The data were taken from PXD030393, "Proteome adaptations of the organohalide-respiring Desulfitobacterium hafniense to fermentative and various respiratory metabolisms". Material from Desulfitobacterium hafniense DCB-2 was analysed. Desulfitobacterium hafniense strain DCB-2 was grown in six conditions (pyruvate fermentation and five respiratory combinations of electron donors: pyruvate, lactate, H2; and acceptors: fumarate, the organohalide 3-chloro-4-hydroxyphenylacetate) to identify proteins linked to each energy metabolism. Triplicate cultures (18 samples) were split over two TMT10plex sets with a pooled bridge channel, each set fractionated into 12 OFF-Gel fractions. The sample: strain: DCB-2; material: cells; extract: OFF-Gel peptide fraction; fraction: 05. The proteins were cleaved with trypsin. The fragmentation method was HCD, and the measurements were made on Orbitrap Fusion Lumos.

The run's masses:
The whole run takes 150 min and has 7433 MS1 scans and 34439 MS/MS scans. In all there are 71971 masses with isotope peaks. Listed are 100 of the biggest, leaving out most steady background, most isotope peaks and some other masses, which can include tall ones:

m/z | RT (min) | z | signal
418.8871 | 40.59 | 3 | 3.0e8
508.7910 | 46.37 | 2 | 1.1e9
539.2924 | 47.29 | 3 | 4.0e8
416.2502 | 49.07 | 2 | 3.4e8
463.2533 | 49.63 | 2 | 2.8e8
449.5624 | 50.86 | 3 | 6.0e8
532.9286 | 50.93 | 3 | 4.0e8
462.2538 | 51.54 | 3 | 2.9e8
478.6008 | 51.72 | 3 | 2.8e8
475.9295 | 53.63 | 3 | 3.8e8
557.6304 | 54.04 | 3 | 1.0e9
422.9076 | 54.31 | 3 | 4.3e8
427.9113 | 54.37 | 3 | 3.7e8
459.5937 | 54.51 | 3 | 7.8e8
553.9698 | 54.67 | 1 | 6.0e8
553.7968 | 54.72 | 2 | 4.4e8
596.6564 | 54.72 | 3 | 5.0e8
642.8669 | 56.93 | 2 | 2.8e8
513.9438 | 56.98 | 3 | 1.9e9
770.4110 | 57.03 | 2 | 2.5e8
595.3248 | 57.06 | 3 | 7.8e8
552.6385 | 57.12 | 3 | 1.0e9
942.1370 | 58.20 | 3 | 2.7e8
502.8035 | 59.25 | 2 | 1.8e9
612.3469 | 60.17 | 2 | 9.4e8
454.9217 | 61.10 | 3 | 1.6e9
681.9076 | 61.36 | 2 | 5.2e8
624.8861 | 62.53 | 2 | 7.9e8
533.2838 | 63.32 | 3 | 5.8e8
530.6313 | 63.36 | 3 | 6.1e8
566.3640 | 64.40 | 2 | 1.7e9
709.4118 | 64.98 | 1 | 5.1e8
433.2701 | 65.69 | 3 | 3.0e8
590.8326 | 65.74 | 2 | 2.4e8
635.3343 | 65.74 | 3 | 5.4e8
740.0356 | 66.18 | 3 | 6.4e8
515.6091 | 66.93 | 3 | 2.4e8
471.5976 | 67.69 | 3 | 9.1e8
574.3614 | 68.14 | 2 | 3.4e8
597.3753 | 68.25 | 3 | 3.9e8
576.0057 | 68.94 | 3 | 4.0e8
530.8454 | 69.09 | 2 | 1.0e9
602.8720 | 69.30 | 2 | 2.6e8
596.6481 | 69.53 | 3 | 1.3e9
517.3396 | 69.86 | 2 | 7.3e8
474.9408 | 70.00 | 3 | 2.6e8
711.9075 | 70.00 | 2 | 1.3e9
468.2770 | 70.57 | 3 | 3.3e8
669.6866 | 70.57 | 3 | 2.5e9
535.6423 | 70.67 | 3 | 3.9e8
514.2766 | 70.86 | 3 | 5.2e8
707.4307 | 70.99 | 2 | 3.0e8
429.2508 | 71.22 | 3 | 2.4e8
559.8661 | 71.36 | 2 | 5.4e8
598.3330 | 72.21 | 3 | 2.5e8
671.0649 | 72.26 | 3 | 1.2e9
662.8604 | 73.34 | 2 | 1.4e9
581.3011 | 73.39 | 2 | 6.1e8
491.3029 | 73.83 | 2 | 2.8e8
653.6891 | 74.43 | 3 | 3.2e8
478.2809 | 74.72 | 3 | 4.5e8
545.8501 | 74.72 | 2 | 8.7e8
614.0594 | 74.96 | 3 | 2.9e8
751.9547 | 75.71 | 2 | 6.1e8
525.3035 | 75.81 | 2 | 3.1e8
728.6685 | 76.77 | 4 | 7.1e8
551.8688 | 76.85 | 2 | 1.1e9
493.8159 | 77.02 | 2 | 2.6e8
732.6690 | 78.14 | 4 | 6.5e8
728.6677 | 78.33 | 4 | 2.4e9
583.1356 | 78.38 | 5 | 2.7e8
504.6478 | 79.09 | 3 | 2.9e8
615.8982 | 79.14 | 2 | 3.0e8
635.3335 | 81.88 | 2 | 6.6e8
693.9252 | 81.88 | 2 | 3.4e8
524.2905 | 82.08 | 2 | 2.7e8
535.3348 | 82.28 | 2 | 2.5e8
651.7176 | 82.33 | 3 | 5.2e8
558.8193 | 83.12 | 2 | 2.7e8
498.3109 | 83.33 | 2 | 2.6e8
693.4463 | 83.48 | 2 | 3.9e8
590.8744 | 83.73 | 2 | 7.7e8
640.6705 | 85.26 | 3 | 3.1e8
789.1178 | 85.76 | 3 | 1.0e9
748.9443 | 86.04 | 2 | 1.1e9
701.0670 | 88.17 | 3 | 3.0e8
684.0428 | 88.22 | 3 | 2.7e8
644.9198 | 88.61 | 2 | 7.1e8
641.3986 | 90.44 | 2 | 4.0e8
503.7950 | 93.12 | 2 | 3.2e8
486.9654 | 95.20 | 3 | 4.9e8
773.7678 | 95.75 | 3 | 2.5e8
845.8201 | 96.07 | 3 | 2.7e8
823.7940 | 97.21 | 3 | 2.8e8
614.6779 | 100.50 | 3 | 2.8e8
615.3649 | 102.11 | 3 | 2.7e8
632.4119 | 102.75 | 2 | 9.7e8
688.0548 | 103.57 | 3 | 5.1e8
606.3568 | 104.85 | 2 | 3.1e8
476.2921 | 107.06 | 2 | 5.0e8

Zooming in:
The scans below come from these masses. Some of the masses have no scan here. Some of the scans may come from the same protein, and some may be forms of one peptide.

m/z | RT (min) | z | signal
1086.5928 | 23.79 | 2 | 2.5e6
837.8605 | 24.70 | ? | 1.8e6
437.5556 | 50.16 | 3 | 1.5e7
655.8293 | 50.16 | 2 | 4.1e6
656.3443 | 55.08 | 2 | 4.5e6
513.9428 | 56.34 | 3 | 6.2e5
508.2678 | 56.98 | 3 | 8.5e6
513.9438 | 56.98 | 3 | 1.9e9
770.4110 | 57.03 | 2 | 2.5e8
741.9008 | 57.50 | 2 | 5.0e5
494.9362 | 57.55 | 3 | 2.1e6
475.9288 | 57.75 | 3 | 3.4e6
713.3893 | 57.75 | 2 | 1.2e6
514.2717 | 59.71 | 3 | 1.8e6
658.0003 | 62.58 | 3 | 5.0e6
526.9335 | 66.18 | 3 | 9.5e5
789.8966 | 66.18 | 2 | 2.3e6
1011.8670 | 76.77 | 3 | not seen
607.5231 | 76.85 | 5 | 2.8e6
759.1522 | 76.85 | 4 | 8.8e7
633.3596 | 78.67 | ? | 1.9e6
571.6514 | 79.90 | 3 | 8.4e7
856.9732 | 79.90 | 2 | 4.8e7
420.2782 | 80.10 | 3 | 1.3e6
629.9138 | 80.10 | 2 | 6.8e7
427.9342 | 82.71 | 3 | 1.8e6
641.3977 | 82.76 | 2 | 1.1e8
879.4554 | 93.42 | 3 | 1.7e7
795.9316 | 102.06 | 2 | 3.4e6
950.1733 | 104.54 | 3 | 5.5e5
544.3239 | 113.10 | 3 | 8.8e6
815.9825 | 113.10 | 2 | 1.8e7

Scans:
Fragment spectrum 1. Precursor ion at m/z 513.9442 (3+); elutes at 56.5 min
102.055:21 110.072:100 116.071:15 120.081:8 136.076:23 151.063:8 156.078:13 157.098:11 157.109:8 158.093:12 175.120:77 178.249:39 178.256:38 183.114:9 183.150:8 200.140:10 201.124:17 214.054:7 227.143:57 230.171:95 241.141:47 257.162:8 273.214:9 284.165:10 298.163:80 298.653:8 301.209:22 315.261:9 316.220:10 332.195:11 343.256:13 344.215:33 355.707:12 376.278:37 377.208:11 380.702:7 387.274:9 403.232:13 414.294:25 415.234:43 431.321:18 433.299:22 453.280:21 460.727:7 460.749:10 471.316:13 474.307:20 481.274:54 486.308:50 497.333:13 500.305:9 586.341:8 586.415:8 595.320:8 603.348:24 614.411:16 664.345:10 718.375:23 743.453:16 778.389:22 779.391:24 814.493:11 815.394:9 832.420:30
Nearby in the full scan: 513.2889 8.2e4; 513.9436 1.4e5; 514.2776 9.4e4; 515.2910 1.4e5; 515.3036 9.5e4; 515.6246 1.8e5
Peak assignments:
* 175.120 = y(1) +R
* 387.274 = y(3) +LV
* 474.307 = y(4) +S
* 603.348 = y(5) +E
* 718.375 = y(6) +D
* 832.420 = y(7) +N
* 344.215 = b(2) +(+229.16)-GG
* 481.274 = b(3) +H
* 241.141 = b(3)²⁺
* 595.320 = b(4) +N
* 298.163 = b(4)²⁺
* 157.109 = y(1)-H2O
* 158.093 = y(1)-NH3
* 257.162 = y(2)-NH3
* 815.394 = y(7)-NH3
* 460.727 = b(7)-NH3²⁺
* 316.220 = a(2)
* 453.280 = a(3)
* 102.055 = immonium E
* 110.072 = immonium H
* 230.171 = tag ion
Match: (+229.16)-GGHNLNDESLVR
ID confidence: 99%
From: Urocanate reductase (Dhaf_4309, B8FUP4)

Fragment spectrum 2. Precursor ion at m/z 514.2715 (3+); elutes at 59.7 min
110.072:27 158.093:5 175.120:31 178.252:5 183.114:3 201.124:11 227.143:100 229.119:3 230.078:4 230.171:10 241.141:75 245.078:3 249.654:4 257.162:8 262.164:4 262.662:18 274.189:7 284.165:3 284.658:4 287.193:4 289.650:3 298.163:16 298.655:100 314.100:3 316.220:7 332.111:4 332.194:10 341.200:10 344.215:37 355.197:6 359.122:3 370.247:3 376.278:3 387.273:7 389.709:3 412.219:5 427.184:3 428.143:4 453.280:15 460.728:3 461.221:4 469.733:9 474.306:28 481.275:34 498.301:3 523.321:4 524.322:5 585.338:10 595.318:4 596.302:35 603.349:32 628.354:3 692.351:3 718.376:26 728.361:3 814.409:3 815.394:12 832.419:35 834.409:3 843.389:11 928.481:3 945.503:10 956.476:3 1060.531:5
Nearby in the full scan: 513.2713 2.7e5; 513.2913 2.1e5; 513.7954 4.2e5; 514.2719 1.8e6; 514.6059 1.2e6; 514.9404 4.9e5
Against scan 1, this peptide measures about 0.98 Da heavier. The peaks in common include that scan's b(3), b(3)²⁺, y(1), y(3), y(4), y(5), y(6) and y(7). Moved by the same mass, divided by the ion's charge: that scan's b(4) to 596.302, b(4)²⁺ to 298.655.
Peak assignments:
* 175.120 = y(1) +R
* 274.189 = y(2) +V
* 387.273 = y(3) +L
* 474.306 = y(4) +S
* 603.349 = y(5) +E
* 718.376 = y(6) +D
* 832.419 = y(7) +N
* 945.503 = y(8) +L
* 1060.531 = y(9) +N(+0.98)
* 287.193 = b(1) +(+229.16)-G
* 344.215 = b(2) +G
* 481.275 = b(3) +H
* 241.141 = b(3)²⁺
* 596.302 = b(4) +N(+0.98)
* 298.655 = b(4)²⁺
* 355.197 = b(5)²⁺ +L
* 412.219 = b(6)²⁺ +N
* 469.733 = b(7)²⁺ +D
* 158.093 = y(1)-NH3
* 257.162 = y(2)-NH3
* 370.247 = y(3)-NH3
* 585.338 = y(5)-H2O
* 814.409 = y(7)-H2O
* 815.394 = y(7)-NH3
* 928.481 = y(8)-NH3
* 289.650 = b(4)-H2O²⁺
* 460.728 = b(7)-H2O²⁺
* 461.221 = b(7)-NH3²⁺
* 316.220 = a(2)
* 453.280 = a(3)
* 183.114 = internal SL-H2O
* 201.124 = internal SL
* 229.119 = internal N(+0.98)L
* 230.078 = internal ND
* 245.078 = internal DE
* 314.100 = internal DES-H2O
* 332.111 = internal DES
* 359.122 = internal NDE
* 110.072 = immonium H
* 230.171 = tag ion
Match: (+229.16)-GGHN(+0.98)LNDESLVR
ID confidence: 99%
From: Urocanate reductase (Dhaf_4309, B8FUP4)

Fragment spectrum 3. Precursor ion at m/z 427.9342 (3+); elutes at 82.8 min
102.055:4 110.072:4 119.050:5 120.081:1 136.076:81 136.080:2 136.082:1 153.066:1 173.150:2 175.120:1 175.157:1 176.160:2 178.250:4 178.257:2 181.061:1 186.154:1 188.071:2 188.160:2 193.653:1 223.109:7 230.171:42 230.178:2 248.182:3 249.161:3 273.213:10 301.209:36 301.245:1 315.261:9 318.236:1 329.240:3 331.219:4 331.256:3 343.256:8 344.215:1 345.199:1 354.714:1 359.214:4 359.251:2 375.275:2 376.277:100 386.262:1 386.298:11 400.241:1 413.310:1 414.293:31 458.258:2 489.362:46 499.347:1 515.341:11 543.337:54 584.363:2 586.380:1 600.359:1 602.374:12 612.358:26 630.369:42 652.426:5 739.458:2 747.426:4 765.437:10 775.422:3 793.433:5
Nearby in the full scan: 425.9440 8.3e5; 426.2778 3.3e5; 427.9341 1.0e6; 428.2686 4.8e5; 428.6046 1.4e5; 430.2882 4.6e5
Peak assignments:
* 376.277 = y(1) +K(+229.16)
* 489.362 = y(2) +I
* 652.426 = y(3) +Y
* 739.458 = y(4) +S
* 301.209 = b(1) +(+229.16)-A
* 414.293 = b(2) +I
* 543.337 = b(3) +E
* 630.369 = b(4) +S
* 793.433 = b(5) +Y
* 359.251 = y(1)-NH3
* 612.358 = b(4)-H2O
* 775.422 = b(5)-H2O
* 273.213 = a(1)
* 386.298 = a(2)
* 515.341 = a(3)
* 602.374 = a(4)
* 765.437 = a(5)
* 102.055 = immonium E
* 136.076 = immonium Y
* 230.171 = tag ion
Match: (+229.16)-AIESYIK(+229.16)
ID confidence: 99%
From: Urocanate reductase (Dhaf_4309, B8FUP4)

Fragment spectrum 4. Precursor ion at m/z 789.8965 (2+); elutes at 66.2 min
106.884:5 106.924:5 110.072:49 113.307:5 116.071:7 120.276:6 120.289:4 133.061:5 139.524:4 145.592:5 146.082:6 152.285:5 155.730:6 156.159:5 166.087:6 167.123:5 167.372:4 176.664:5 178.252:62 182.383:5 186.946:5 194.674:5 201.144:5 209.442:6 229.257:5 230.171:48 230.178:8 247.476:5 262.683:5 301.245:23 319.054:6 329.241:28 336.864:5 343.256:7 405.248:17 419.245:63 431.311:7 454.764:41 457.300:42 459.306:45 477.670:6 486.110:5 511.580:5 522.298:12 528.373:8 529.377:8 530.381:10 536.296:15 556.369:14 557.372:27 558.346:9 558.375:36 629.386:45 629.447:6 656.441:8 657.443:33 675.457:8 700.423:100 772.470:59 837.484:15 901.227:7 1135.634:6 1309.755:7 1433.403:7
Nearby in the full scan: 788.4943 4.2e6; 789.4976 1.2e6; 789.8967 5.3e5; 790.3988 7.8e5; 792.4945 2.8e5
Peak assignments:
* 133.061 = y(1) +N
* 343.256 = b(1) +(+229.16)-I
* 558.346 = b(4) +AGS
* 629.386 = b(5) +A
* 700.423 = b(6) +A
* 837.484 = b(7) +H
* 419.245 = b(7)²⁺
* 454.764 = b(8)²⁺ +A
* 536.296 = b(9)²⁺ +Y
* 110.072 = immonium H
* 230.171 = tag ion
Match: (+229.16)-IAGSAAHAYVM(+15.99)EN
ID confidence: 99%
From: Urocanate reductase (Dhaf_4309, B8FUP4)

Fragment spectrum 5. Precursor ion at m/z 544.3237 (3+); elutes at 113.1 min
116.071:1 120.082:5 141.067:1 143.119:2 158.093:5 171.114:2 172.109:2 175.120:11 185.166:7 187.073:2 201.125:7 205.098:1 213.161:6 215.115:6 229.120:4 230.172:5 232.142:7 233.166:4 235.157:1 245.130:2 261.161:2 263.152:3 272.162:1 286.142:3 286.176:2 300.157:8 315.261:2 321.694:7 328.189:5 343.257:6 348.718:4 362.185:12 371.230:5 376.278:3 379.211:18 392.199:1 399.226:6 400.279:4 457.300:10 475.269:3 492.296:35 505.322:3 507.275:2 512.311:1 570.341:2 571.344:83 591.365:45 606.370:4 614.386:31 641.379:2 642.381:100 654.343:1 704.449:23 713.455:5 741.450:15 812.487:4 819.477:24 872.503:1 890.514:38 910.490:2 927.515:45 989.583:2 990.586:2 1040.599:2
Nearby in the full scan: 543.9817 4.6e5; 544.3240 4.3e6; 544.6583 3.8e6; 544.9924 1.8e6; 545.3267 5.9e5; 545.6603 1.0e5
Peak assignments:
* 175.120 = y(1) +R
* 232.142 = y(2) +G
* 379.211 = y(3) +F
* 492.296 = y(4) +I
* 591.365 = y(5) +V
* 704.449 = y(6) +I
* 819.477 = y(7) +D
* 890.514 = y(8) +A
* 989.583 = y(9) +V
* 343.257 = b(1) +(+229.16)-L
* 400.279 = b(2) +G
* 457.300 = b(3) +G
* 571.344 = b(4) +N
* 642.381 = b(5) +A
* 741.450 = b(6) +V
* 812.487 = b(7) +A
* 927.515 = b(8) +D
* 1040.599 = b(9) +I
* 158.093 = y(1)-NH3
* 215.115 = y(2)-NH3
* 362.185 = y(3)-NH3
* 475.269 = y(4)-NH3
* 872.503 = y(8)-H2O
* 910.490 = b(8)-NH3
* 315.261 = a(1)
* 614.386 = a(5)
* 713.455 = a(6)
* 143.119 = internal AV-CO
* 171.114 = internal AV
* 185.166 = internal IV-CO
* 187.073 = internal AD
* 201.125 = internal DI-CO
* 205.098 = internal FG
* 213.161 = internal IV
* 229.120 = internal DI
* 233.166 = internal IF-CO
* 261.161 = internal IF
* 286.142 = internal VAD
* 300.157 = internal ADI
* 328.189 = internal DIV
* 399.226 = internal VADI
* 120.082 = immonium F
* 230.172 = tag ion
* 990.586 = y(9) iso1
Match: (+229.16)-LGGNAVADIVIFGR
ID confidence: 99%
From: Urocanate reductase (Dhaf_4309, B8FUP4)

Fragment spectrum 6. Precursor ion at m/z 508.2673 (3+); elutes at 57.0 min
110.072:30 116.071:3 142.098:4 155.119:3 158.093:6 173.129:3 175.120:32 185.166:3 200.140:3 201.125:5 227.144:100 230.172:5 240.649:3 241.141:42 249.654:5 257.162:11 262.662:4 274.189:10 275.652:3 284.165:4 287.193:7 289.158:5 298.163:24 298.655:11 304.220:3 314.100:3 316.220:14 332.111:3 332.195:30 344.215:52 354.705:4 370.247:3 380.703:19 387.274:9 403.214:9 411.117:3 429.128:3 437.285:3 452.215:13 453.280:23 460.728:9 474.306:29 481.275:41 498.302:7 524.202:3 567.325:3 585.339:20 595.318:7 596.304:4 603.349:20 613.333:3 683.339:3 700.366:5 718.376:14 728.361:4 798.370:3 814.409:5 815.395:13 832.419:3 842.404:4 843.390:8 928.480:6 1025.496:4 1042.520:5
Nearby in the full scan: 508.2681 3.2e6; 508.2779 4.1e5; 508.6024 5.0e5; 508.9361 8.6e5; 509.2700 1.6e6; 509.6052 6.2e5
Relative to scan 1, this peptide measures about 17.03 Da lighter. The peaks in common include scan 1's b(3)²⁺, b(4), b(4)²⁺, y(1), y(3), y(4), y(5) and y(6). Moved by the same mass: that scan's y(7) to 815.395.
Peak assignments:
* 175.120 = y(1) +R
* 274.189 = y(2) +V
* 387.274 = y(3) +L
* 474.306 = y(4) +S
* 603.349 = y(5) +E
* 718.376 = y(6) +D
* 815.395 = y(7) +N(-17.03)
* 928.480 = y(8) +L
* 1042.520 = y(9) +N
* 287.193 = b(1) +(+229.16)-G
* 344.215 = b(2) +G
* 481.275 = b(3) +H
* 241.141 = b(3)²⁺
* 595.318 = b(4) +N
* 298.163 = b(4)²⁺
* 354.705 = b(5)²⁺ +L
* 403.214 = b(6)²⁺ +N(-17.03)
* 460.728 = b(7)²⁺ +D
* 158.093 = y(1)-NH3
* 257.162 = y(2)-NH3
* 370.247 = y(3)-NH3
* 585.339 = y(5)-H2O
* 700.366 = y(6)-H2O
* 798.370 = y(7)-NH3
* 1025.496 = y(9)-NH3
* 289.158 = b(4)-H2O²⁺
* 452.215 = b(7)-NH3²⁺
* 316.220 = a(2)
* 453.280 = a(3)
* 567.325 = a(4)
* 173.129 = internal SL-CO
* 201.125 = internal SL
* 314.100 = internal DES-H2O
* 332.111 = internal DES
* 429.128 = internal N(-17.03)DES
* 110.072 = immonium H
* 230.172 = tag ion
Match: (+229.16)-GGHNLN(-17.03)DESLVR
ID confidence: 75%
Not ruled out: something unlisted [25%]
From: Urocanate reductase (Dhaf_4309, B8FUP4), if the peptide is right

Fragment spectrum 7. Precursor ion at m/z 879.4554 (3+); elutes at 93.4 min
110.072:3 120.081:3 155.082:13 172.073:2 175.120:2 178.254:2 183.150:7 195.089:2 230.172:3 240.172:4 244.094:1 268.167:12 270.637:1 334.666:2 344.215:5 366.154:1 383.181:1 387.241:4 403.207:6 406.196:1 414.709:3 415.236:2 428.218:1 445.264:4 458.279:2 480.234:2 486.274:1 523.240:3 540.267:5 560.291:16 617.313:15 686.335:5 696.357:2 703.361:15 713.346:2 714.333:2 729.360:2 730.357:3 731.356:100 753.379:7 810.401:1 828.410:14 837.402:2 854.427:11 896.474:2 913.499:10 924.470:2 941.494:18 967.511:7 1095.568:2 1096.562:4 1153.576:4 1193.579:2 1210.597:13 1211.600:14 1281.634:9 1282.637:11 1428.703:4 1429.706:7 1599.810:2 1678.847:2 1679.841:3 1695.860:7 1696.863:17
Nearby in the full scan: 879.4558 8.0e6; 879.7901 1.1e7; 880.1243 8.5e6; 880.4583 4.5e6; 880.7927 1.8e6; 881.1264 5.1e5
Peak assignments:
* 175.120 = y(1) +R
* 403.207 = y(4) +GGN
* 540.267 = y(5) +H
* 270.637 = y(5)²⁺
* 696.357 = y(7) +GV
* 753.379 = y(8) +G
* 854.427 = y(9) +T
* 967.511 = y(10) +I
* 1096.562 = y(11) +E
* 1153.576 = y(12) +G
* 1210.597 = y(13) +G
* 1281.634 = y(14) +A
* 1428.703 = y(15) +F
* 1695.860 = y(18) +PGL
* 344.215 = b(1) +(+229.16)-N
* 445.264 = b(2) +T
* 560.291 = b(3) +D
* 617.313 = b(4) +G
* 731.356 = b(5) +N
* 828.410 = b(6) +P
* 941.494 = b(7) +I
* 1095.568 = b(9) +PG
* 523.240 = y(5)-NH3
* 837.402 = y(9)-NH3
* 1193.579 = y(13)-NH3
* 1678.847 = y(18)-NH3
* 896.474 = y(19)-NH3²⁺
* 713.346 = b(5)-H2O
* 714.333 = b(5)-NH3
* 810.401 = b(6)-H2O
* 924.470 = b(7)-NH3
* 703.361 = a(5)
* 913.499 = a(7)
* 155.082 = internal PG
* 172.073 = internal GN
* 195.089 = internal HG
* 244.094 = internal GGE
* 268.167 = internal IPG
* 366.154 = internal HGGN
* 415.236 = internal PGLF
* 486.274 = internal PGLFA
* 110.072 = immonium H
* 120.081 = immonium F
* 230.172 = tag ion
* 1211.600 = y(13) iso1
* 1282.637 = y(14) iso1
* 1679.841 = y(18)-NH3 iso1
Match: (+229.16)-NTDGNPIPGLFAGGEITGGVHGGNR
ID confidence: 99%
From: Urocanate reductase (Dhaf_4309, B8FUP4)

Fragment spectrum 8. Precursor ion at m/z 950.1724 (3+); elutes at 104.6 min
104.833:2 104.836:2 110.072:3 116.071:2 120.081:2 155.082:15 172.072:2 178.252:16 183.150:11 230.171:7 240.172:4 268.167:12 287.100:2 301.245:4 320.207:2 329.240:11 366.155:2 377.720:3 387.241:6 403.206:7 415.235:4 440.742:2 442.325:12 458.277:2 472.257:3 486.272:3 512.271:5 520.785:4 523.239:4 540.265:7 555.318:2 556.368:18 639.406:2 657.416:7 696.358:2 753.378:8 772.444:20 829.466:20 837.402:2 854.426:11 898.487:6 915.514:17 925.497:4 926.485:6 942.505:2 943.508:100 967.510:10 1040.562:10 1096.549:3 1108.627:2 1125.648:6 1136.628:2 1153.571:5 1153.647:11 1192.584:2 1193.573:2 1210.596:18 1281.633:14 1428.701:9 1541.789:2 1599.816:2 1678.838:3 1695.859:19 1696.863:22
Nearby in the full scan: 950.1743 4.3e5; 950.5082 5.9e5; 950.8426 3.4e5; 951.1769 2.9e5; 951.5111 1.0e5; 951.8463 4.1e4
Against scan 7, this peptide measures about 212.15 Da heavier. Recurring here: scan 7's y(9), y(10), y(11), y(12), y(13), y(14), y(15) and y(18). Shifted by that mass: that scan's b(1) to 556.368 (b(3) here), b(2) to 657.416 (b(4) here), b(3) to 772.444 (b(5) here), b(4) to 829.466 (b(6) here), b(5) to 943.508 (b(7) here).
Peak assignments:
* 403.206 = y(4)
* 540.265 = y(5) +H
* 696.358 = y(7) +GV
* 753.378 = y(8) +G
* 854.426 = y(9) +T
* 967.510 = y(10) +I
* 1096.549 = y(11) +E
* 1153.571 = y(12) +G
* 1210.596 = y(13) +G
* 1281.633 = y(14) +A
* 1428.701 = y(15) +F
* 1541.789 = y(16) +L
* 1695.859 = y(18) +PG
* 329.240 = b(1) +(+229.16)-V
* 442.325 = b(2) +L
* 556.368 = b(3) +N
* 657.416 = b(4) +T
* 772.444 = b(5) +D
* 829.466 = b(6) +G
* 943.508 = b(7) +N
* 1040.562 = b(8) +P
* 1153.647 = b(9) +I
* 523.239 = y(5)-NH3
* 837.402 = y(9)-NH3
* 1192.584 = y(13)-H2O
* 1193.573 = y(13)-NH3
* 1678.838 = y(18)-NH3
* 639.406 = b(4)-H2O
* 925.497 = b(7)-H2O
* 926.485 = b(7)-NH3
* 1136.628 = b(9)-NH3
* 301.245 = a(1)
* 915.514 = a(7)
* 1125.648 = a(9)
* 155.082 = internal PG
* 172.072 = internal GN
* 268.167 = internal IPG
* 287.100 = internal DGN
* 366.155 = internal HGGN
* 415.235 = internal PGLF
* 486.272 = internal PGLFA
* 110.072 = immonium H
* 120.081 = immonium F
* 230.171 = tag ion
* 1696.863 = y(18) iso1
Match: (+229.16)-VLNTDGNPIPGLFAGGEITGGVHGGNR
ID confidence: 99%
From: Urocanate reductase (Dhaf_4309, B8FUP4)

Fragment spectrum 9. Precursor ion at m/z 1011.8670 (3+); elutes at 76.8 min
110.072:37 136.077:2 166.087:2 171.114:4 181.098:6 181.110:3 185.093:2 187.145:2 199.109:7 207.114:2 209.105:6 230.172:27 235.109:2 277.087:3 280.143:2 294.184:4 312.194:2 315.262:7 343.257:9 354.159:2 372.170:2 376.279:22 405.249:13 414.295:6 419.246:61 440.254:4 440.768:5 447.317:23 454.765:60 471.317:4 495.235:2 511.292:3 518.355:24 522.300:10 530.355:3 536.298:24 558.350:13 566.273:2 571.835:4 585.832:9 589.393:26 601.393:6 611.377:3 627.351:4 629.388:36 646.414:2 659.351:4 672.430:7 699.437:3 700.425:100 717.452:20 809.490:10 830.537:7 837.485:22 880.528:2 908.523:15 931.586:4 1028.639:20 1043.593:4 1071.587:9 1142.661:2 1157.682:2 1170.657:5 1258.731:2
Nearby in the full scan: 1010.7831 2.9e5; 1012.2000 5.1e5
Against scan 4, this peptide measures about 1454.80 Da heavier. Recurring here: scan 4's b(1), b(4), b(5), b(6), b(7), b(7)²⁺, b(8)²⁺ and b(9)²⁺.
Peak assignments:
* 376.279 = y(1) +K(+229.16)
* 447.317 = y(2) +A
* 518.355 = y(3) +A
* 589.393 = y(4) +A
* 717.452 = y(5) +Q
* 830.537 = y(6) +I
* 931.586 = y(7) +T
* 1028.639 = y(8) +P
* 1157.682 = y(9) +E
* 1258.731 = y(10) +T
* 343.257 = b(1) +(+229.16)-I
* 414.295 = b(2) +A
* 471.317 = b(3) +G
* 558.350 = b(4) +S
* 629.388 = b(5) +A
* 700.425 = b(6) +A
* 837.485 = b(7) +H
* 419.246 = b(7)²⁺
* 908.523 = b(8) +A
* 454.765 = b(8)²⁺
* 1071.587 = b(9) +Y
* 536.298 = b(9)²⁺
* 1170.657 = b(10) +V
* 585.832 = b(10)²⁺
* 659.351 = b(11)²⁺ +M(+15.99)
* 611.377 = b(5)-H2O
* 315.262 = a(1)
* 530.355 = a(4)
* 601.393 = a(5)
* 672.430 = a(6)
* 809.490 = a(7)
* 880.528 = a(8)
* 1043.593 = a(9)
* 1142.661 = a(10)
* 171.114 = internal PT-CO
* 181.098 = internal PT-H2O
* 181.110 = internal AH-CO
* 199.109 = internal PT
* 207.114 = internal AY-CO
* 209.105 = internal AH
* 235.109 = internal AY
* 277.087 = internal M(+15.99)E
* 280.143 = internal AAH
* 294.184 = internal PTI-H2O
* 312.194 = internal PTI
* 372.170 = internal HAY
* 440.254 = internal PTIQ
* 511.292 = internal PTIQA
* 110.072 = immonium H
* 136.077 = immonium Y
* 230.172 = tag ion
Match: (+229.16)-IAGSAAHAYVM(+15.99)ENGGTTEPTIQAAAK(+229.16)
ID confidence: 99%
From: Urocanate reductase (Dhaf_4309, B8FUP4)

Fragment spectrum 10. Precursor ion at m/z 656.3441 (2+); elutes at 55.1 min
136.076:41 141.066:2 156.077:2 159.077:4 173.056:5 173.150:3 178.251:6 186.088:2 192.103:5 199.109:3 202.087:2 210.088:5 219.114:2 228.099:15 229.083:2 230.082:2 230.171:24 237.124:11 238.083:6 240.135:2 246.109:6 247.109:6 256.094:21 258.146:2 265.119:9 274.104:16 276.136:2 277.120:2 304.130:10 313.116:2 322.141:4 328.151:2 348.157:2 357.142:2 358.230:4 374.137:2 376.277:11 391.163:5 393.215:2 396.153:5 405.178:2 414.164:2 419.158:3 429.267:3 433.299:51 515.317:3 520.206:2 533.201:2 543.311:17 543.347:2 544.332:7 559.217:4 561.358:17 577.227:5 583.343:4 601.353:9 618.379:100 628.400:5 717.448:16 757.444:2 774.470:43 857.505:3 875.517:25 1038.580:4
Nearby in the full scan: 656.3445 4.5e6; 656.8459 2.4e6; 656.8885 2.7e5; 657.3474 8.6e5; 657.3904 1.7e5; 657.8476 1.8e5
Peak assignments:
* 376.277 = y(1) +K(+229.16)
* 433.299 = y(2) +G
* 561.358 = y(3) +Q
* 618.379 = y(4) +G
* 717.448 = y(5) +V
* 774.470 = y(6) +G
* 875.517 = y(7) +T
* 1038.580 = y(8) +Y
* 173.056 = b(2) +DG
* 274.104 = b(3) +T
* 543.347 = y(3)-H2O
* 544.332 = y(3)-NH3
* 601.353 = y(4)-NH3
* 757.444 = y(6)-NH3
* 857.505 = y(7)-H2O
* 256.094 = b(3)-H2O
* 419.158 = b(4)-H2O
* 520.206 = b(5)-H2O
* 577.227 = b(6)-H2O
* 246.109 = a(3)
* 141.066 = internal GT-H2O
* 159.077 = internal GT
* 186.088 = internal GQ
* 237.124 = internal TY-CO
* 240.135 = internal TGV-H2O
* 247.109 = internal TY-H2O
* 258.146 = internal TGV
* 265.119 = internal TY
* 304.130 = internal GTY-H2O
* 322.141 = internal GTY
* 136.076 = immonium Y
* 230.171 = tag ion
Match: DGTYTGVGQGK(+229.16)
ID confidence: 99%
From: Urocanate reductase (Dhaf_4309, B8FUP4)

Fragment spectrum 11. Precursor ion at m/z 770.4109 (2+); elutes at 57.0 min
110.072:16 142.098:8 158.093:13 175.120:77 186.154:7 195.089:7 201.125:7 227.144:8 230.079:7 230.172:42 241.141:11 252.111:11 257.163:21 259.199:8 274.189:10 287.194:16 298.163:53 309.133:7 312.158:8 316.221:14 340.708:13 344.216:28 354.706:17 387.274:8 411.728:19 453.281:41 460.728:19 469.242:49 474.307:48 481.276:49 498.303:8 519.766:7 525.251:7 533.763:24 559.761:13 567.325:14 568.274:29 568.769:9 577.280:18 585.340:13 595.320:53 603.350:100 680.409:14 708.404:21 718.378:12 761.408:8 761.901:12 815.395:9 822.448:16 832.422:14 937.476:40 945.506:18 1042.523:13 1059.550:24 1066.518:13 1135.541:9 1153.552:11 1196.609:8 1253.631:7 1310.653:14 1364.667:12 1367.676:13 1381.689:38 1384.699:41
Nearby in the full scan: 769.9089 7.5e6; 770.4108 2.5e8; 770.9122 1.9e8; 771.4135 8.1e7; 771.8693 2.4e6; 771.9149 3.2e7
The same neutral mass as scan 1, at another charge. The peaks in common include scan 1's b(3), b(4), y(1), y(3), y(4), y(5), y(6) and y(7).
Peak assignments:
* 175.120 = y(1) +R
* 274.189 = y(2) +V
* 387.274 = y(3) +L
* 474.307 = y(4) +S
* 603.350 = y(5) +E
* 718.378 = y(6) +D
* 832.422 = y(7) +N
* 945.506 = y(8) +L
* 1059.550 = y(9) +N
* 1196.609 = y(10) +H
* 1253.631 = y(11) +G
* 287.194 = b(1) +(+229.16)-G
* 344.216 = b(2) +G
* 481.276 = b(3) +H
* 595.320 = b(4) +N
* 708.404 = b(5) +L
* 822.448 = b(6) +N
* 411.728 = b(6)²⁺
* 937.476 = b(7) +D
* 469.242 = b(7)²⁺
* 1066.518 = b(8) +E
* 533.763 = b(8)²⁺
* 1153.552 = b(9) +S
* 577.280 = b(9)²⁺
* 158.093 = y(1)-NH3
* 257.163 = y(2)-NH3
* 585.340 = y(5)-H2O
* 815.395 = y(7)-NH3
* 1042.523 = y(9)-NH3
* 460.728 = b(7)-NH3²⁺
* 525.251 = b(8)-NH3²⁺
* 1135.541 = b(9)-H2O
* 568.274 = b(9)-H2O²⁺
* 568.769 = b(9)-NH3²⁺
* 259.199 = a(1)
* 316.221 = a(2)
* 453.281 = a(3)
* 567.325 = a(4)
* 680.409 = a(5)
* 761.408 = prec-H2O²⁺
* 761.901 = prec-NH3²⁺
* 195.089 = internal GH
* 201.125 = internal SL
* 230.079 = internal ND
* 252.111 = internal HN
* 309.133 = internal GHN
* 110.072 = immonium H
* 230.172 = tag ion
Match: (+229.16)-GGHNLNDESLVR
ID confidence: 99%
From: Urocanate reductase (Dhaf_4309, B8FUP4)

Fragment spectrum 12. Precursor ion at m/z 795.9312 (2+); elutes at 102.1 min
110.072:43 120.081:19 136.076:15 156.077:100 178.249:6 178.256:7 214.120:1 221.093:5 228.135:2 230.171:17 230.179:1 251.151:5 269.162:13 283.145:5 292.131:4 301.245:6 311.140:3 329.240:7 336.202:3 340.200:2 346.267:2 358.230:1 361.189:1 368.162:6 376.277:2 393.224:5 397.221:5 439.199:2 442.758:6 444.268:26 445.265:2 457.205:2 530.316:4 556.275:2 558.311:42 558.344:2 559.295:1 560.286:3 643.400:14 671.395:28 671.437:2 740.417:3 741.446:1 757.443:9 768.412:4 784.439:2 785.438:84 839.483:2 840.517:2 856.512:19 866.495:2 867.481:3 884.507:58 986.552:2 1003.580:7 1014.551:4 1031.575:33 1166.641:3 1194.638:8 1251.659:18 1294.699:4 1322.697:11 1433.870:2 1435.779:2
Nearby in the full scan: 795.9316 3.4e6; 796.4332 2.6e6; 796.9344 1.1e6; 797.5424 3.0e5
Peak assignments:
* 156.077 = y(1) +H
* 269.162 = y(2) +I
* 340.200 = y(3) +A
* 397.221 = y(4) +G
* 560.286 = y(5) +Y
* 329.240 = b(1) +(+229.16)-V
* 444.268 = b(2) +D
* 558.311 = b(3) +N
* 671.395 = b(4) +I
* 785.438 = b(5) +N
* 884.507 = b(6) +V
* 1031.575 = b(7) +F
* 1194.638 = b(8) +Y
* 1251.659 = b(9) +G
* 1322.697 = b(10) +A
* 1435.779 = b(11) +I
* 251.151 = y(2)-H2O
* 768.412 = b(5)-NH3
* 866.495 = b(6)-H2O
* 867.481 = b(6)-NH3
* 1014.551 = b(7)-NH3
* 301.245 = a(1)
* 530.316 = a(3)
* 643.400 = a(4)
* 757.443 = a(5)
* 856.512 = a(6)
* 1003.580 = a(7)
* 1166.641 = a(8)
* 1294.699 = a(10)
* 214.120 = internal NV
* 221.093 = internal YG
* 228.135 = internal NI
* 283.145 = internal FY-CO
* 292.131 = internal YGA
* 311.140 = internal FY
* 361.189 = internal NVF
* 368.162 = internal FYG
* 439.199 = internal FYGA
* 457.205 = internal DNIN
* 110.072 = immonium H
* 120.081 = immonium F
* 136.076 = immonium Y
* 230.171 = tag ion
Match: (+229.16)-VDNINVFYGAIH
ID confidence: 99%
From: ABC transporter related (Dhaf_4922, B8G0I0)

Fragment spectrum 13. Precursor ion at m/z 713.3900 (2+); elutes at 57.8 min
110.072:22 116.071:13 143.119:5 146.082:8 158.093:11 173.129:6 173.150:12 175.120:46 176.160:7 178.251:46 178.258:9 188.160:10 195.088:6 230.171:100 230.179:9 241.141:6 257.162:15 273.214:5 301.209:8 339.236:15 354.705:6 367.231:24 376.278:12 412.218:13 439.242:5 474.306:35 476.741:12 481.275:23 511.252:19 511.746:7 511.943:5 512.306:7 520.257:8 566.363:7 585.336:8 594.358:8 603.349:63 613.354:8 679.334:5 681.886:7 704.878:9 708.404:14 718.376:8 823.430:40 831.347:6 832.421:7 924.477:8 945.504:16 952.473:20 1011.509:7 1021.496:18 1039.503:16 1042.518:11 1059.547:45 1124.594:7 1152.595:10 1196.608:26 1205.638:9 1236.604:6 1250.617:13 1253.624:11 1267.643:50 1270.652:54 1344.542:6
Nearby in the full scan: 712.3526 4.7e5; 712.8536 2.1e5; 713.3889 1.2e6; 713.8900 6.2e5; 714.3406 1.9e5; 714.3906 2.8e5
Against scan 11, the neutral mass is about 114.04 Da lighter. Recurring here: scan 11's y(1), y(4), y(5), y(6), y(7), y(8) and y(9). Moved by the same mass: that scan's b(3) to 367.231 (b(1) here), b(4) to 481.275 (b(2) here), b(5) to 594.358 (b(3) here), b(6) to 708.404 (b(4) here), b(7) to 823.430 (b(5) here).
Peak assignments:
* 175.120 = y(1) +R
* 474.306 = y(4) +SLV
* 603.349 = y(5) +E
* 718.376 = y(6) +D
* 832.421 = y(7) +N
* 945.504 = y(8) +L
* 1059.547 = y(9) +N
* 367.231 = b(1) +(+229.16)-H
* 481.275 = b(2) +N
* 594.358 = b(3) +L
* 708.404 = b(4) +N
* 823.430 = b(5) +D
* 412.218 = b(5)²⁺
* 952.473 = b(6) +E
* 476.741 = b(6)²⁺
* 1039.503 = b(7) +S
* 520.257 = b(7)²⁺
* 1152.595 = b(8) +L
* 158.093 = y(1)-NH3
* 257.162 = y(2)-NH3
* 585.336 = y(5)-H2O
* 1042.518 = y(9)-NH3
* 1021.496 = b(7)-H2O
* 511.252 = b(7)-H2O²⁺
* 511.746 = b(7)-NH3²⁺
* 339.236 = a(1)
* 566.363 = a(3)
* 924.477 = a(6)
* 1011.509 = a(7)
* 1124.594 = a(8)
* 704.878 = prec-NH3²⁺
* 110.072 = immonium H
* 230.171 = tag ion
Match: (+229.16)-HNLNDESLVR
ID confidence: 99%
From: Urocanate reductase (Dhaf_4309, B8FUP4)

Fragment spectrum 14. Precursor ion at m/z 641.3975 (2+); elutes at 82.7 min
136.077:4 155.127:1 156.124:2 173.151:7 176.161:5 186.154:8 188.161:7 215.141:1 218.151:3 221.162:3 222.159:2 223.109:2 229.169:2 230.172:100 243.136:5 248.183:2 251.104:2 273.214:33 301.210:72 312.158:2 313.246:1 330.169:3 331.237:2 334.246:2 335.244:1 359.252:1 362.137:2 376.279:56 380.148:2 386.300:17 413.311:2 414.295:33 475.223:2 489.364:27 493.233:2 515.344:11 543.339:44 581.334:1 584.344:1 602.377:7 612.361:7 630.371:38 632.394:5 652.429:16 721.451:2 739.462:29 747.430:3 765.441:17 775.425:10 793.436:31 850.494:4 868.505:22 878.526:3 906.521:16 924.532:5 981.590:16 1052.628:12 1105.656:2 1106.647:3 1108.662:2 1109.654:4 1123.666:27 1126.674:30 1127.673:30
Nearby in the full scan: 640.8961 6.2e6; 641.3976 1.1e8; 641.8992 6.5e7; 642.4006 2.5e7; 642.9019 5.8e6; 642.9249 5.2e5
The same neutral mass as scan 3, in a different charge state and at about the same time. The peaks in common include that scan's b(2), b(3), b(4), b(5), y(1), y(2), y(3) and y(4).
Peak assignments:
* 376.279 = y(1) +K(+229.16)
* 489.364 = y(2) +I
* 652.429 = y(3) +Y
* 739.462 = y(4) +S
* 868.505 = y(5) +E
* 981.590 = y(6) +I
* 301.210 = b(1) +(+229.16)-A
* 414.295 = b(2) +I
* 543.339 = b(3) +E
* 630.371 = b(4) +S
* 793.436 = b(5) +Y
* 906.521 = b(6) +I
* 359.252 = y(1)-NH3
* 721.451 = y(4)-H2O
* 850.494 = y(5)-H2O
* 612.361 = b(4)-H2O
* 775.425 = b(5)-H2O
* 273.214 = a(1)
* 386.300 = a(2)
* 515.344 = a(3)
* 602.377 = a(4)
* 765.441 = a(5)
* 878.526 = a(6)
* 632.394 = prec-H2O²⁺
* 215.141 = internal IE-CO
* 223.109 = internal SY-CO
* 243.136 = internal IE
* 251.104 = internal SY
* 312.158 = internal IES-H2O
* 330.169 = internal IES
* 362.137 = internal ESY-H2O
* 380.148 = internal ESY
* 493.233 = internal IESY
* 136.077 = immonium Y
* 230.172 = tag ion
Match: (+229.16)-AIESYIK(+229.16)
ID confidence: 99%
From: Urocanate reductase (Dhaf_4309, B8FUP4)

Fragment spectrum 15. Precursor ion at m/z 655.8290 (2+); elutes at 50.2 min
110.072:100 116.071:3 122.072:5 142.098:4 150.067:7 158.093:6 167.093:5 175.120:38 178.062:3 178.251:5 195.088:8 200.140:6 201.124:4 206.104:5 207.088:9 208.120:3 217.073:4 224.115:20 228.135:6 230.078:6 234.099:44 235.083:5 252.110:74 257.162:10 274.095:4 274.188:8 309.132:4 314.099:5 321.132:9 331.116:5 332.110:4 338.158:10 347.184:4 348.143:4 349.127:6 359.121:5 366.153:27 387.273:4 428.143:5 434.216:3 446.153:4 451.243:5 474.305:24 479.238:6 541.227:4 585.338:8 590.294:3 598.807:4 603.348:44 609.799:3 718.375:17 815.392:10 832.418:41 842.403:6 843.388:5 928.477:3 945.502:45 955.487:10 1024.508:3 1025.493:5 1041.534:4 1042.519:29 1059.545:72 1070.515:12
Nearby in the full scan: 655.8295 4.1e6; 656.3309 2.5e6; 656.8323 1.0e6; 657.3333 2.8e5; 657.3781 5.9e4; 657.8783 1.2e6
Compared with scan 11, this peptide measures about 229.16 Da lighter. Shared peaks include scan 11's y(2), y(3), y(4), y(5), y(6), y(7), y(8) and y(9). Shifted by that mass: that scan's b(3) to 252.110, b(4) to 366.153, b(5) to 479.238.
Peak assignments:
* 175.120 = y(1) +R
* 274.188 = y(2) +V
* 387.273 = y(3) +L
* 474.305 = y(4) +S
* 603.348 = y(5) +E
* 718.375 = y(6) +D
* 832.418 = y(7) +N
* 945.502 = y(8) +L
* 1059.545 = y(9) +N
* 598.807 = y(10)²⁺ +H
* 252.110 = b(3) +GGH
* 366.153 = b(4) +N
* 479.238 = b(5) +L
* 158.093 = y(1)-NH3
* 257.162 = y(2)-NH3
* 585.338 = y(5)-H2O
* 815.392 = y(7)-NH3
* 928.477 = y(8)-NH3
* 1041.534 = y(9)-H2O
* 1042.519 = y(9)-NH3
* 590.294 = y(10)-NH3²⁺
* 234.099 = b(3)-H2O
* 348.143 = b(4)-H2O
* 349.127 = b(4)-NH3
* 224.115 = a(3)
* 338.158 = a(4)
* 451.243 = a(5)
* 167.093 = internal GH-CO
* 195.088 = internal GH
* 200.140 = internal NL-CO
* 201.124 = internal SL
* 228.135 = internal NL
* 230.078 = internal ND
* 309.132 = internal GHN
* 314.099 = internal DES-H2O
* 332.110 = internal DES
* 359.121 = internal NDE
* 446.153 = internal NDES
* 110.072 = immonium H
Match: GGHNLNDESLVR
ID confidence: 99%
From: Urocanate reductase (Dhaf_4309, B8FUP4)

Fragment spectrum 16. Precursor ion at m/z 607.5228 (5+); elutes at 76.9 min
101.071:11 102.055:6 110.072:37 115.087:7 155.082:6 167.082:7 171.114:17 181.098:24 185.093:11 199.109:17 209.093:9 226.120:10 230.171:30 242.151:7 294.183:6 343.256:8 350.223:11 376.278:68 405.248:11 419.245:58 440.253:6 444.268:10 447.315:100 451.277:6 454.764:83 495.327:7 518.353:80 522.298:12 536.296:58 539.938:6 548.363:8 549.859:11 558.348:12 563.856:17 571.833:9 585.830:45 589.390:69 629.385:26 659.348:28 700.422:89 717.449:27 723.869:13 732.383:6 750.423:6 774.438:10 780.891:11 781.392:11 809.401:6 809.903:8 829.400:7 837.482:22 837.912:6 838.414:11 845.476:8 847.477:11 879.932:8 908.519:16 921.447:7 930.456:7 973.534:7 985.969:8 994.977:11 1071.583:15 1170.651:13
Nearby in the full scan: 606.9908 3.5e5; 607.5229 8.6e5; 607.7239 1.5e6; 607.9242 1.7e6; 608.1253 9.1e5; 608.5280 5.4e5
The same neutral mass as scan 9, in a different charge state and at about the same time. Shared peaks include scan 9's b(10), b(10)²⁺, b(11)²⁺, y(1), y(2), y(3), y(4) and y(5).
Peak assignments:
* 376.278 = y(1) +K(+229.16)
* 447.315 = y(2) +A
* 518.353 = y(3) +A
* 589.390 = y(4) +A
* 717.449 = y(5) +Q
* 343.256 = b(1) +(+229.16)-I
* 558.348 = b(4) +AGS
* 629.385 = b(5) +A
* 700.422 = b(6) +A
* 837.482 = b(7) +H
* 419.245 = b(7)²⁺
* 908.519 = b(8) +A
* 454.764 = b(8)²⁺
* 1071.583 = b(9) +Y
* 536.296 = b(9)²⁺
* 1170.651 = b(10) +V
* 585.830 = b(10)²⁺
* 659.348 = b(11)²⁺ +M(+15.99)
* 723.869 = b(12)²⁺ +E
* 780.891 = b(13)²⁺ +N
* 809.401 = b(14)²⁺ +G
* 837.912 = b(15)²⁺ +G
* 829.400 = b(15)-NH3²⁺
* 879.932 = b(16)-NH3²⁺
* 930.456 = b(17)-NH3²⁺
* 994.977 = b(18)-NH3²⁺
* 171.114 = internal PT-CO
* 181.098 = internal PT-H2O
* 199.109 = internal PT
* 242.151 = internal IQ
* 440.253 = internal PTIQ
* 101.071 = immonium Q
* 102.055 = immonium E
* 110.072 = immonium H
* 230.171 = tag ion
* 781.392 = b(13)²⁺ iso1
* 809.903 = b(14)²⁺ iso1
* 838.414 = b(15)²⁺ iso1
Match: (+229.16)-IAGSAAHAYVM(+15.99)ENGGTTEPTIQAAAK(+229.16)
ID confidence: 99%
From: Urocanate reductase (Dhaf_4309, B8FUP4)

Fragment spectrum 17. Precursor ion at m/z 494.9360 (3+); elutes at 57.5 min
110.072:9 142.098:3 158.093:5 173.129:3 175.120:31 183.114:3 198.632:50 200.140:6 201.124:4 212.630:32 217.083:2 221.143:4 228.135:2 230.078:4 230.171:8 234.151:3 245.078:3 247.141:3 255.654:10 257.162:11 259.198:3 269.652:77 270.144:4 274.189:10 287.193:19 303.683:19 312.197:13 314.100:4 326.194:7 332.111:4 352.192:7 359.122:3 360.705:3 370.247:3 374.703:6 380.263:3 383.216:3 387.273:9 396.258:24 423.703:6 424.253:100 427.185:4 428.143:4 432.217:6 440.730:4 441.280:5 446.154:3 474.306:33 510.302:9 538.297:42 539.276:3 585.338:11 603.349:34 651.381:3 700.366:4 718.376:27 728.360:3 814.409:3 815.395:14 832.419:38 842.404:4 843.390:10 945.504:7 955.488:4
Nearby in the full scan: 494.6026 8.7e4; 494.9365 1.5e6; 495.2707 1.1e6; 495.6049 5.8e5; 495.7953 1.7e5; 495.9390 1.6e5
Compared with scan 13, this peptide measures about 57.02 Da heavier. Recurring here: scan 13's y(1), y(4), y(5), y(6), y(7) and y(8). Shifted by that mass, divided by the ion's charge: that scan's b(1) to 424.253 (b(2) here), b(2) to 538.297 (b(3) here), b(3) to 651.381 (b(4) here), b(5)²⁺ to 440.730 (b(6)²⁺ here).
Peak assignments:
* 175.120 = y(1) +R
* 274.189 = y(2) +V
* 387.273 = y(3) +L
* 474.306 = y(4) +S
* 603.349 = y(5) +E
* 718.376 = y(6) +D
* 832.419 = y(7) +N
* 945.504 = y(8) +L
* 287.193 = b(1) +(+229.16)-G
* 424.253 = b(2) +H
* 212.630 = b(2)²⁺
* 538.297 = b(3) +N
* 269.652 = b(3)²⁺
* 651.381 = b(4) +L
* 326.194 = b(4)²⁺
* 383.216 = b(5)²⁺ +N
* 440.730 = b(6)²⁺ +D
* 158.093 = y(1)-NH3
* 257.162 = y(2)-NH3
* 370.247 = y(3)-NH3
* 585.338 = y(5)-H2O
* 700.366 = y(6)-H2O
* 814.409 = y(7)-H2O
* 815.395 = y(7)-NH3
* 374.703 = b(5)-NH3²⁺
* 432.217 = b(6)-NH3²⁺
* 259.198 = a(1)
* 396.258 = a(2)
* 510.302 = a(3)
* 173.129 = internal SL-CO
* 183.114 = internal SL-H2O
* 200.140 = internal NL-CO
* 201.124 = internal SL
* 217.083 = internal ES
* 228.135 = internal NL
* 230.078 = internal ND
* 245.078 = internal DE
* 314.100 = internal DES-H2O
* 332.111 = internal DES
* 359.122 = internal NDE
* 446.154 = internal NDES
* 110.072 = immonium H
* 230.171 = tag ion
Match: (+229.16)-GHNLNDESLVR
ID confidence: 99%
From: Urocanate reductase (Dhaf_4309, B8FUP4)

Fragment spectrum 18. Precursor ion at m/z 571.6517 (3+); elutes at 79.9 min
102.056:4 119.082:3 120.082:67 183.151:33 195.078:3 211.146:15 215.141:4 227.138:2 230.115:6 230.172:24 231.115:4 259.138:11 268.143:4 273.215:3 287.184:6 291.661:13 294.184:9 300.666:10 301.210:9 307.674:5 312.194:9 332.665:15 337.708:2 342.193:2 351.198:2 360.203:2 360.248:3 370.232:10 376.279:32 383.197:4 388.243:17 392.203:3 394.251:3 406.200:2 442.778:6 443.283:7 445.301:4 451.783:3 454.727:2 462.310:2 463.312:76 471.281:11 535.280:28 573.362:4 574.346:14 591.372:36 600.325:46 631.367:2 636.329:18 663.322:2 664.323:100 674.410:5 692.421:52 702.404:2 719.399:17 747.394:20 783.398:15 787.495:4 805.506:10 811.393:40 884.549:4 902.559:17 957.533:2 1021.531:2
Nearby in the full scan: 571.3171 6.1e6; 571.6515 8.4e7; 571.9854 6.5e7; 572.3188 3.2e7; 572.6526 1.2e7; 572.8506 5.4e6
Peak assignments:
* 376.279 = y(1) +K(+229.16)
* 463.312 = y(2) +S
* 591.372 = y(3) +Q
* 692.421 = y(4) +T
* 805.506 = y(5) +L
* 902.559 = y(6) +P
* 451.783 = y(6)²⁺
* 301.210 = b(1) +(+229.16)-A
* 388.243 = b(2) +S
* 535.280 = b(3) +M(+15.99)
* 664.323 = b(4) +E
* 811.393 = b(5) +F
* 1021.531 = b(7) +PL
* 445.301 = y(2)-H2O
* 573.362 = y(3)-H2O
* 574.346 = y(3)-NH3
* 287.184 = y(3)-H2O²⁺
* 674.410 = y(4)-H2O
* 337.708 = y(4)-H2O²⁺
* 787.495 = y(5)-H2O
* 394.251 = y(5)-H2O²⁺
* 884.549 = y(6)-H2O
* 442.778 = y(6)-H2O²⁺
* 370.232 = b(2)-H2O
* 471.281 = b(3)-CH4SO
* 600.325 = b(4)-CH4SO
* 747.394 = b(5)-CH4SO
* 957.533 = b(7)-CH4SO
* 273.215 = a(1)
* 360.248 = a(2)
* 636.329 = a(4)
* 783.398 = a(5)
* 183.151 = internal PL-CO
* 211.146 = internal PL
* 215.141 = internal LT
* 230.115 = internal TQ
* 294.184 = internal PLT-H2O
* 312.194 = internal PLT
* 102.056 = immonium E
* 120.082 = immonium F
* 230.172 = tag ion
Match: (+229.16)-ASM(+15.99)EFPLTQSK(+229.16)
ID confidence: 99%
From: Urocanate reductase (Dhaf_4309, B8FUP4)

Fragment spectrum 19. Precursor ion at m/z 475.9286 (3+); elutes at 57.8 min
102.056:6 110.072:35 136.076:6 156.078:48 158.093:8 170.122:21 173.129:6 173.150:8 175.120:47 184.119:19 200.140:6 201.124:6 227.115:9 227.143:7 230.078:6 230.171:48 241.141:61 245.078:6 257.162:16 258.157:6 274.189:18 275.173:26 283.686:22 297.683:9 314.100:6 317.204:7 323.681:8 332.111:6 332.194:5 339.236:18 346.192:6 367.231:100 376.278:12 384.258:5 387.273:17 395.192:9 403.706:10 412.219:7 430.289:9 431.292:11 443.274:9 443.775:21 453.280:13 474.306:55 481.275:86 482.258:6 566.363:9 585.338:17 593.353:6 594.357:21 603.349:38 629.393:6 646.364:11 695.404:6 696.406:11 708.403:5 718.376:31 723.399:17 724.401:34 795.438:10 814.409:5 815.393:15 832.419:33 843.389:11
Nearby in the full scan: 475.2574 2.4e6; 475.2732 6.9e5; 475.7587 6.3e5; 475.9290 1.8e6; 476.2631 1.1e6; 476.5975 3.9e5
The same neutral mass as scan 13, in a different charge state and at about the same time. The peaks in common include that scan's b(3), b(4), b(5)²⁺, y(1), y(4), y(5), y(6) and y(7).
Peak assignments:
* 175.120 = y(1) +R
* 274.189 = y(2) +V
* 387.273 = y(3) +L
* 474.306 = y(4) +S
* 603.349 = y(5) +E
* 718.376 = y(6) +D
* 832.419 = y(7) +N
* 367.231 = b(1) +(+229.16)-H
* 184.119 = b(1)²⁺
* 481.275 = b(2) +N
* 241.141 = b(2)²⁺
* 594.357 = b(3) +L
* 297.683 = b(3)²⁺
* 708.403 = b(4) +N
* 412.219 = b(5)²⁺ +D
* 158.093 = y(1)-NH3
* 257.162 = y(2)-NH3
* 585.338 = y(5)-H2O
* 814.409 = y(7)-H2O
* 815.393 = y(7)-NH3
* 346.192 = b(4)-NH3²⁺
* 403.706 = b(5)-NH3²⁺
* 339.236 = a(1)
* 453.280 = a(2)
* 566.363 = a(3)
* 173.129 = internal SL-CO
* 201.124 = internal SL
* 230.078 = internal ND
* 245.078 = internal DE
* 314.100 = internal DES-H2O
* 332.111 = internal DES
* 102.056 = immonium E
* 110.072 = immonium H
* 230.171 = tag ion
Match: (+229.16)-HNLNDESLVR
ID confidence: 99%
From: Urocanate reductase (Dhaf_4309, B8FUP4)

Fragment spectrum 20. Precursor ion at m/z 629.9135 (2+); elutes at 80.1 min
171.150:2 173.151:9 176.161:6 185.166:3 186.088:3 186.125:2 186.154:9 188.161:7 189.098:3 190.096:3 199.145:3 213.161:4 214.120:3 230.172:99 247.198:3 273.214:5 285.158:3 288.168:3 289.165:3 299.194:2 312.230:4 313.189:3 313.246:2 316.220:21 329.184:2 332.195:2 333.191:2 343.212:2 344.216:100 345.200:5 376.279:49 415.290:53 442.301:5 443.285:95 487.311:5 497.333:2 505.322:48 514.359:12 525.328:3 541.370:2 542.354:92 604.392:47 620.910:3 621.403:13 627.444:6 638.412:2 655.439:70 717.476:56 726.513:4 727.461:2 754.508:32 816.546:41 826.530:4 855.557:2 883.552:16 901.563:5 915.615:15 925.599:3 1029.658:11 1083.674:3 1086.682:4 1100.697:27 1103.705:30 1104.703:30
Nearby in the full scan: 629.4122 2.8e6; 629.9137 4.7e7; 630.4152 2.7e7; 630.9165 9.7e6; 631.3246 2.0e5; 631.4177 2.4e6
Peak assignments:
* 376.279 = y(1) +K(+229.16)
* 505.322 = y(2) +E
* 604.392 = y(3) +V
* 717.476 = y(4) +L
* 816.546 = y(5) +V
* 915.615 = y(6) +V
* 344.216 = b(1) +(+229.16)-N
* 443.285 = b(2) +V
* 542.354 = b(3) +V
* 655.439 = b(4) +L
* 754.508 = b(5) +V
* 883.552 = b(6) +E
* 487.311 = y(2)-H2O
* 525.328 = b(3)-NH3
* 638.412 = b(4)-NH3
* 316.220 = a(1)
* 415.290 = a(2)
* 514.359 = a(3)
* 627.444 = a(4)
* 726.513 = a(5)
* 855.557 = a(6)
* 620.910 = prec-H2O²⁺
* 621.403 = prec-NH3²⁺
* 171.150 = internal VV-CO
* 185.166 = internal VL-CO
* 199.145 = internal VV
* 213.161 = internal VL
* 312.230 = internal VVL
* 230.172 = tag ion
Match: (+229.16)-NVVLVEK(+229.16)
ID confidence: 99%
From: Urocanate reductase (Dhaf_4309, B8FUP4)

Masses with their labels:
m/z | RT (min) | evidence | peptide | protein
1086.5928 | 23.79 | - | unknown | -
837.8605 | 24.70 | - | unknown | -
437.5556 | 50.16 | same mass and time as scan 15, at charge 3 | GGHNLNDESLVR | Urocanate reductase (B8FUP4)
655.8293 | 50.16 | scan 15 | GGHNLNDESLVR | Urocanate reductase (B8FUP4)
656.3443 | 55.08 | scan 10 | DGTYTGVGQGK(+229.16) | Urocanate reductase (B8FUP4)
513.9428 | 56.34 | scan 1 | (+229.16)-GGHNLNDESLVR | Urocanate reductase (B8FUP4)
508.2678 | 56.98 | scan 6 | (+229.16)-GGHNLN(-17.03)DESLVR (uncertain) | Urocanate reductase (B8FUP4), if the peptide is right
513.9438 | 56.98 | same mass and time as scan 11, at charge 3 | (+229.16)-GGHNLNDESLVR | Urocanate reductase (B8FUP4)
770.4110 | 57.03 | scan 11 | (+229.16)-GGHNLNDESLVR | Urocanate reductase (B8FUP4)
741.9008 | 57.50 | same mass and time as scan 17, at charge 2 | (+229.16)-GHNLNDESLVR | Urocanate reductase (B8FUP4)
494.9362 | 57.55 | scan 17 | (+229.16)-GHNLNDESLVR | Urocanate reductase (B8FUP4)
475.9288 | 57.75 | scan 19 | (+229.16)-HNLNDESLVR | Urocanate reductase (B8FUP4)
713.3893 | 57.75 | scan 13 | (+229.16)-HNLNDESLVR | Urocanate reductase (B8FUP4)
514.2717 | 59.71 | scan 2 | (+229.16)-GGHN(+0.98)LNDESLVR | Urocanate reductase (B8FUP4)
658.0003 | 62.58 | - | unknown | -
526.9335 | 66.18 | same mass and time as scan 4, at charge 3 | (+229.16)-IAGSAAHAYVM(+15.99)EN | Urocanate reductase (B8FUP4)
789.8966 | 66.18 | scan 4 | (+229.16)-IAGSAAHAYVM(+15.99)EN | Urocanate reductase (B8FUP4)
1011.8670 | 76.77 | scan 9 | (+229.16)-IAGSAAHAYVM(+15.99)ENGGTTEPTIQAAAK(+229.16) | Urocanate reductase (B8FUP4)
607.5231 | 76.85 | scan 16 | (+229.16)-IAGSAAHAYVM(+15.99)ENGGTTEPTIQAAAK(+229.16) | Urocanate reductase (B8FUP4)
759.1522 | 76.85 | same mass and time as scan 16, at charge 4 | (+229.16)-IAGSAAHAYVM(+15.99)ENGGTTEPTIQAAAK(+229.16) | Urocanate reductase (B8FUP4)
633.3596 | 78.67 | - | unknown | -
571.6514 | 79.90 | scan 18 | (+229.16)-ASM(+15.99)EFPLTQSK(+229.16) | Urocanate reductase (B8FUP4)
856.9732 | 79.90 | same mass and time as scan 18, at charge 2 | (+229.16)-ASM(+15.99)EFPLTQSK(+229.16) | Urocanate reductase (B8FUP4)
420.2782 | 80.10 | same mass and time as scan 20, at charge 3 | (+229.16)-NVVLVEK(+229.16) | Urocanate reductase (B8FUP4)
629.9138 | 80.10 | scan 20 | (+229.16)-NVVLVEK(+229.16) | Urocanate reductase (B8FUP4)
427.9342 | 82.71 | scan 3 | (+229.16)-AIESYIK(+229.16) | Urocanate reductase (B8FUP4)
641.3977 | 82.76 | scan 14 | (+229.16)-AIESYIK(+229.16) | Urocanate reductase (B8FUP4)
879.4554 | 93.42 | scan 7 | (+229.16)-NTDGNPIPGLFAGGEITGGVHGGNR | Urocanate reductase (B8FUP4)
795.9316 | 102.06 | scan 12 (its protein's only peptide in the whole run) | (+229.16)-VDNINVFYGAIH | ABC transporter related (B8G0I0) (rests on one peptide)
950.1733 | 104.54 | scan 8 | (+229.16)-VLNTDGNPIPGLFAGGEITGGVHGGNR | Urocanate reductase (B8FUP4)
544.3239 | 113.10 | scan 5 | (+229.16)-LGGNAVADIVIFGR | Urocanate reductase (B8FUP4)
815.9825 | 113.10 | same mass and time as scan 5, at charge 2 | (+229.16)-LGGNAVADIVIFGR | Urocanate reductase (B8FUP4)

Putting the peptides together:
- Scans 1, 2, 3, 4, 5, 7, 8, 9, 10, 11, 13, 14, 15, 16, 17, 18, 19 and 20: 12 peptides of Urocanate reductase (Dhaf_4309, B8FUP4). These scans cover residues 68-74, 116-127, 347-353, 399-409, 434-500 and 514-524 of its 598 residues. Scan 6 may belong here too.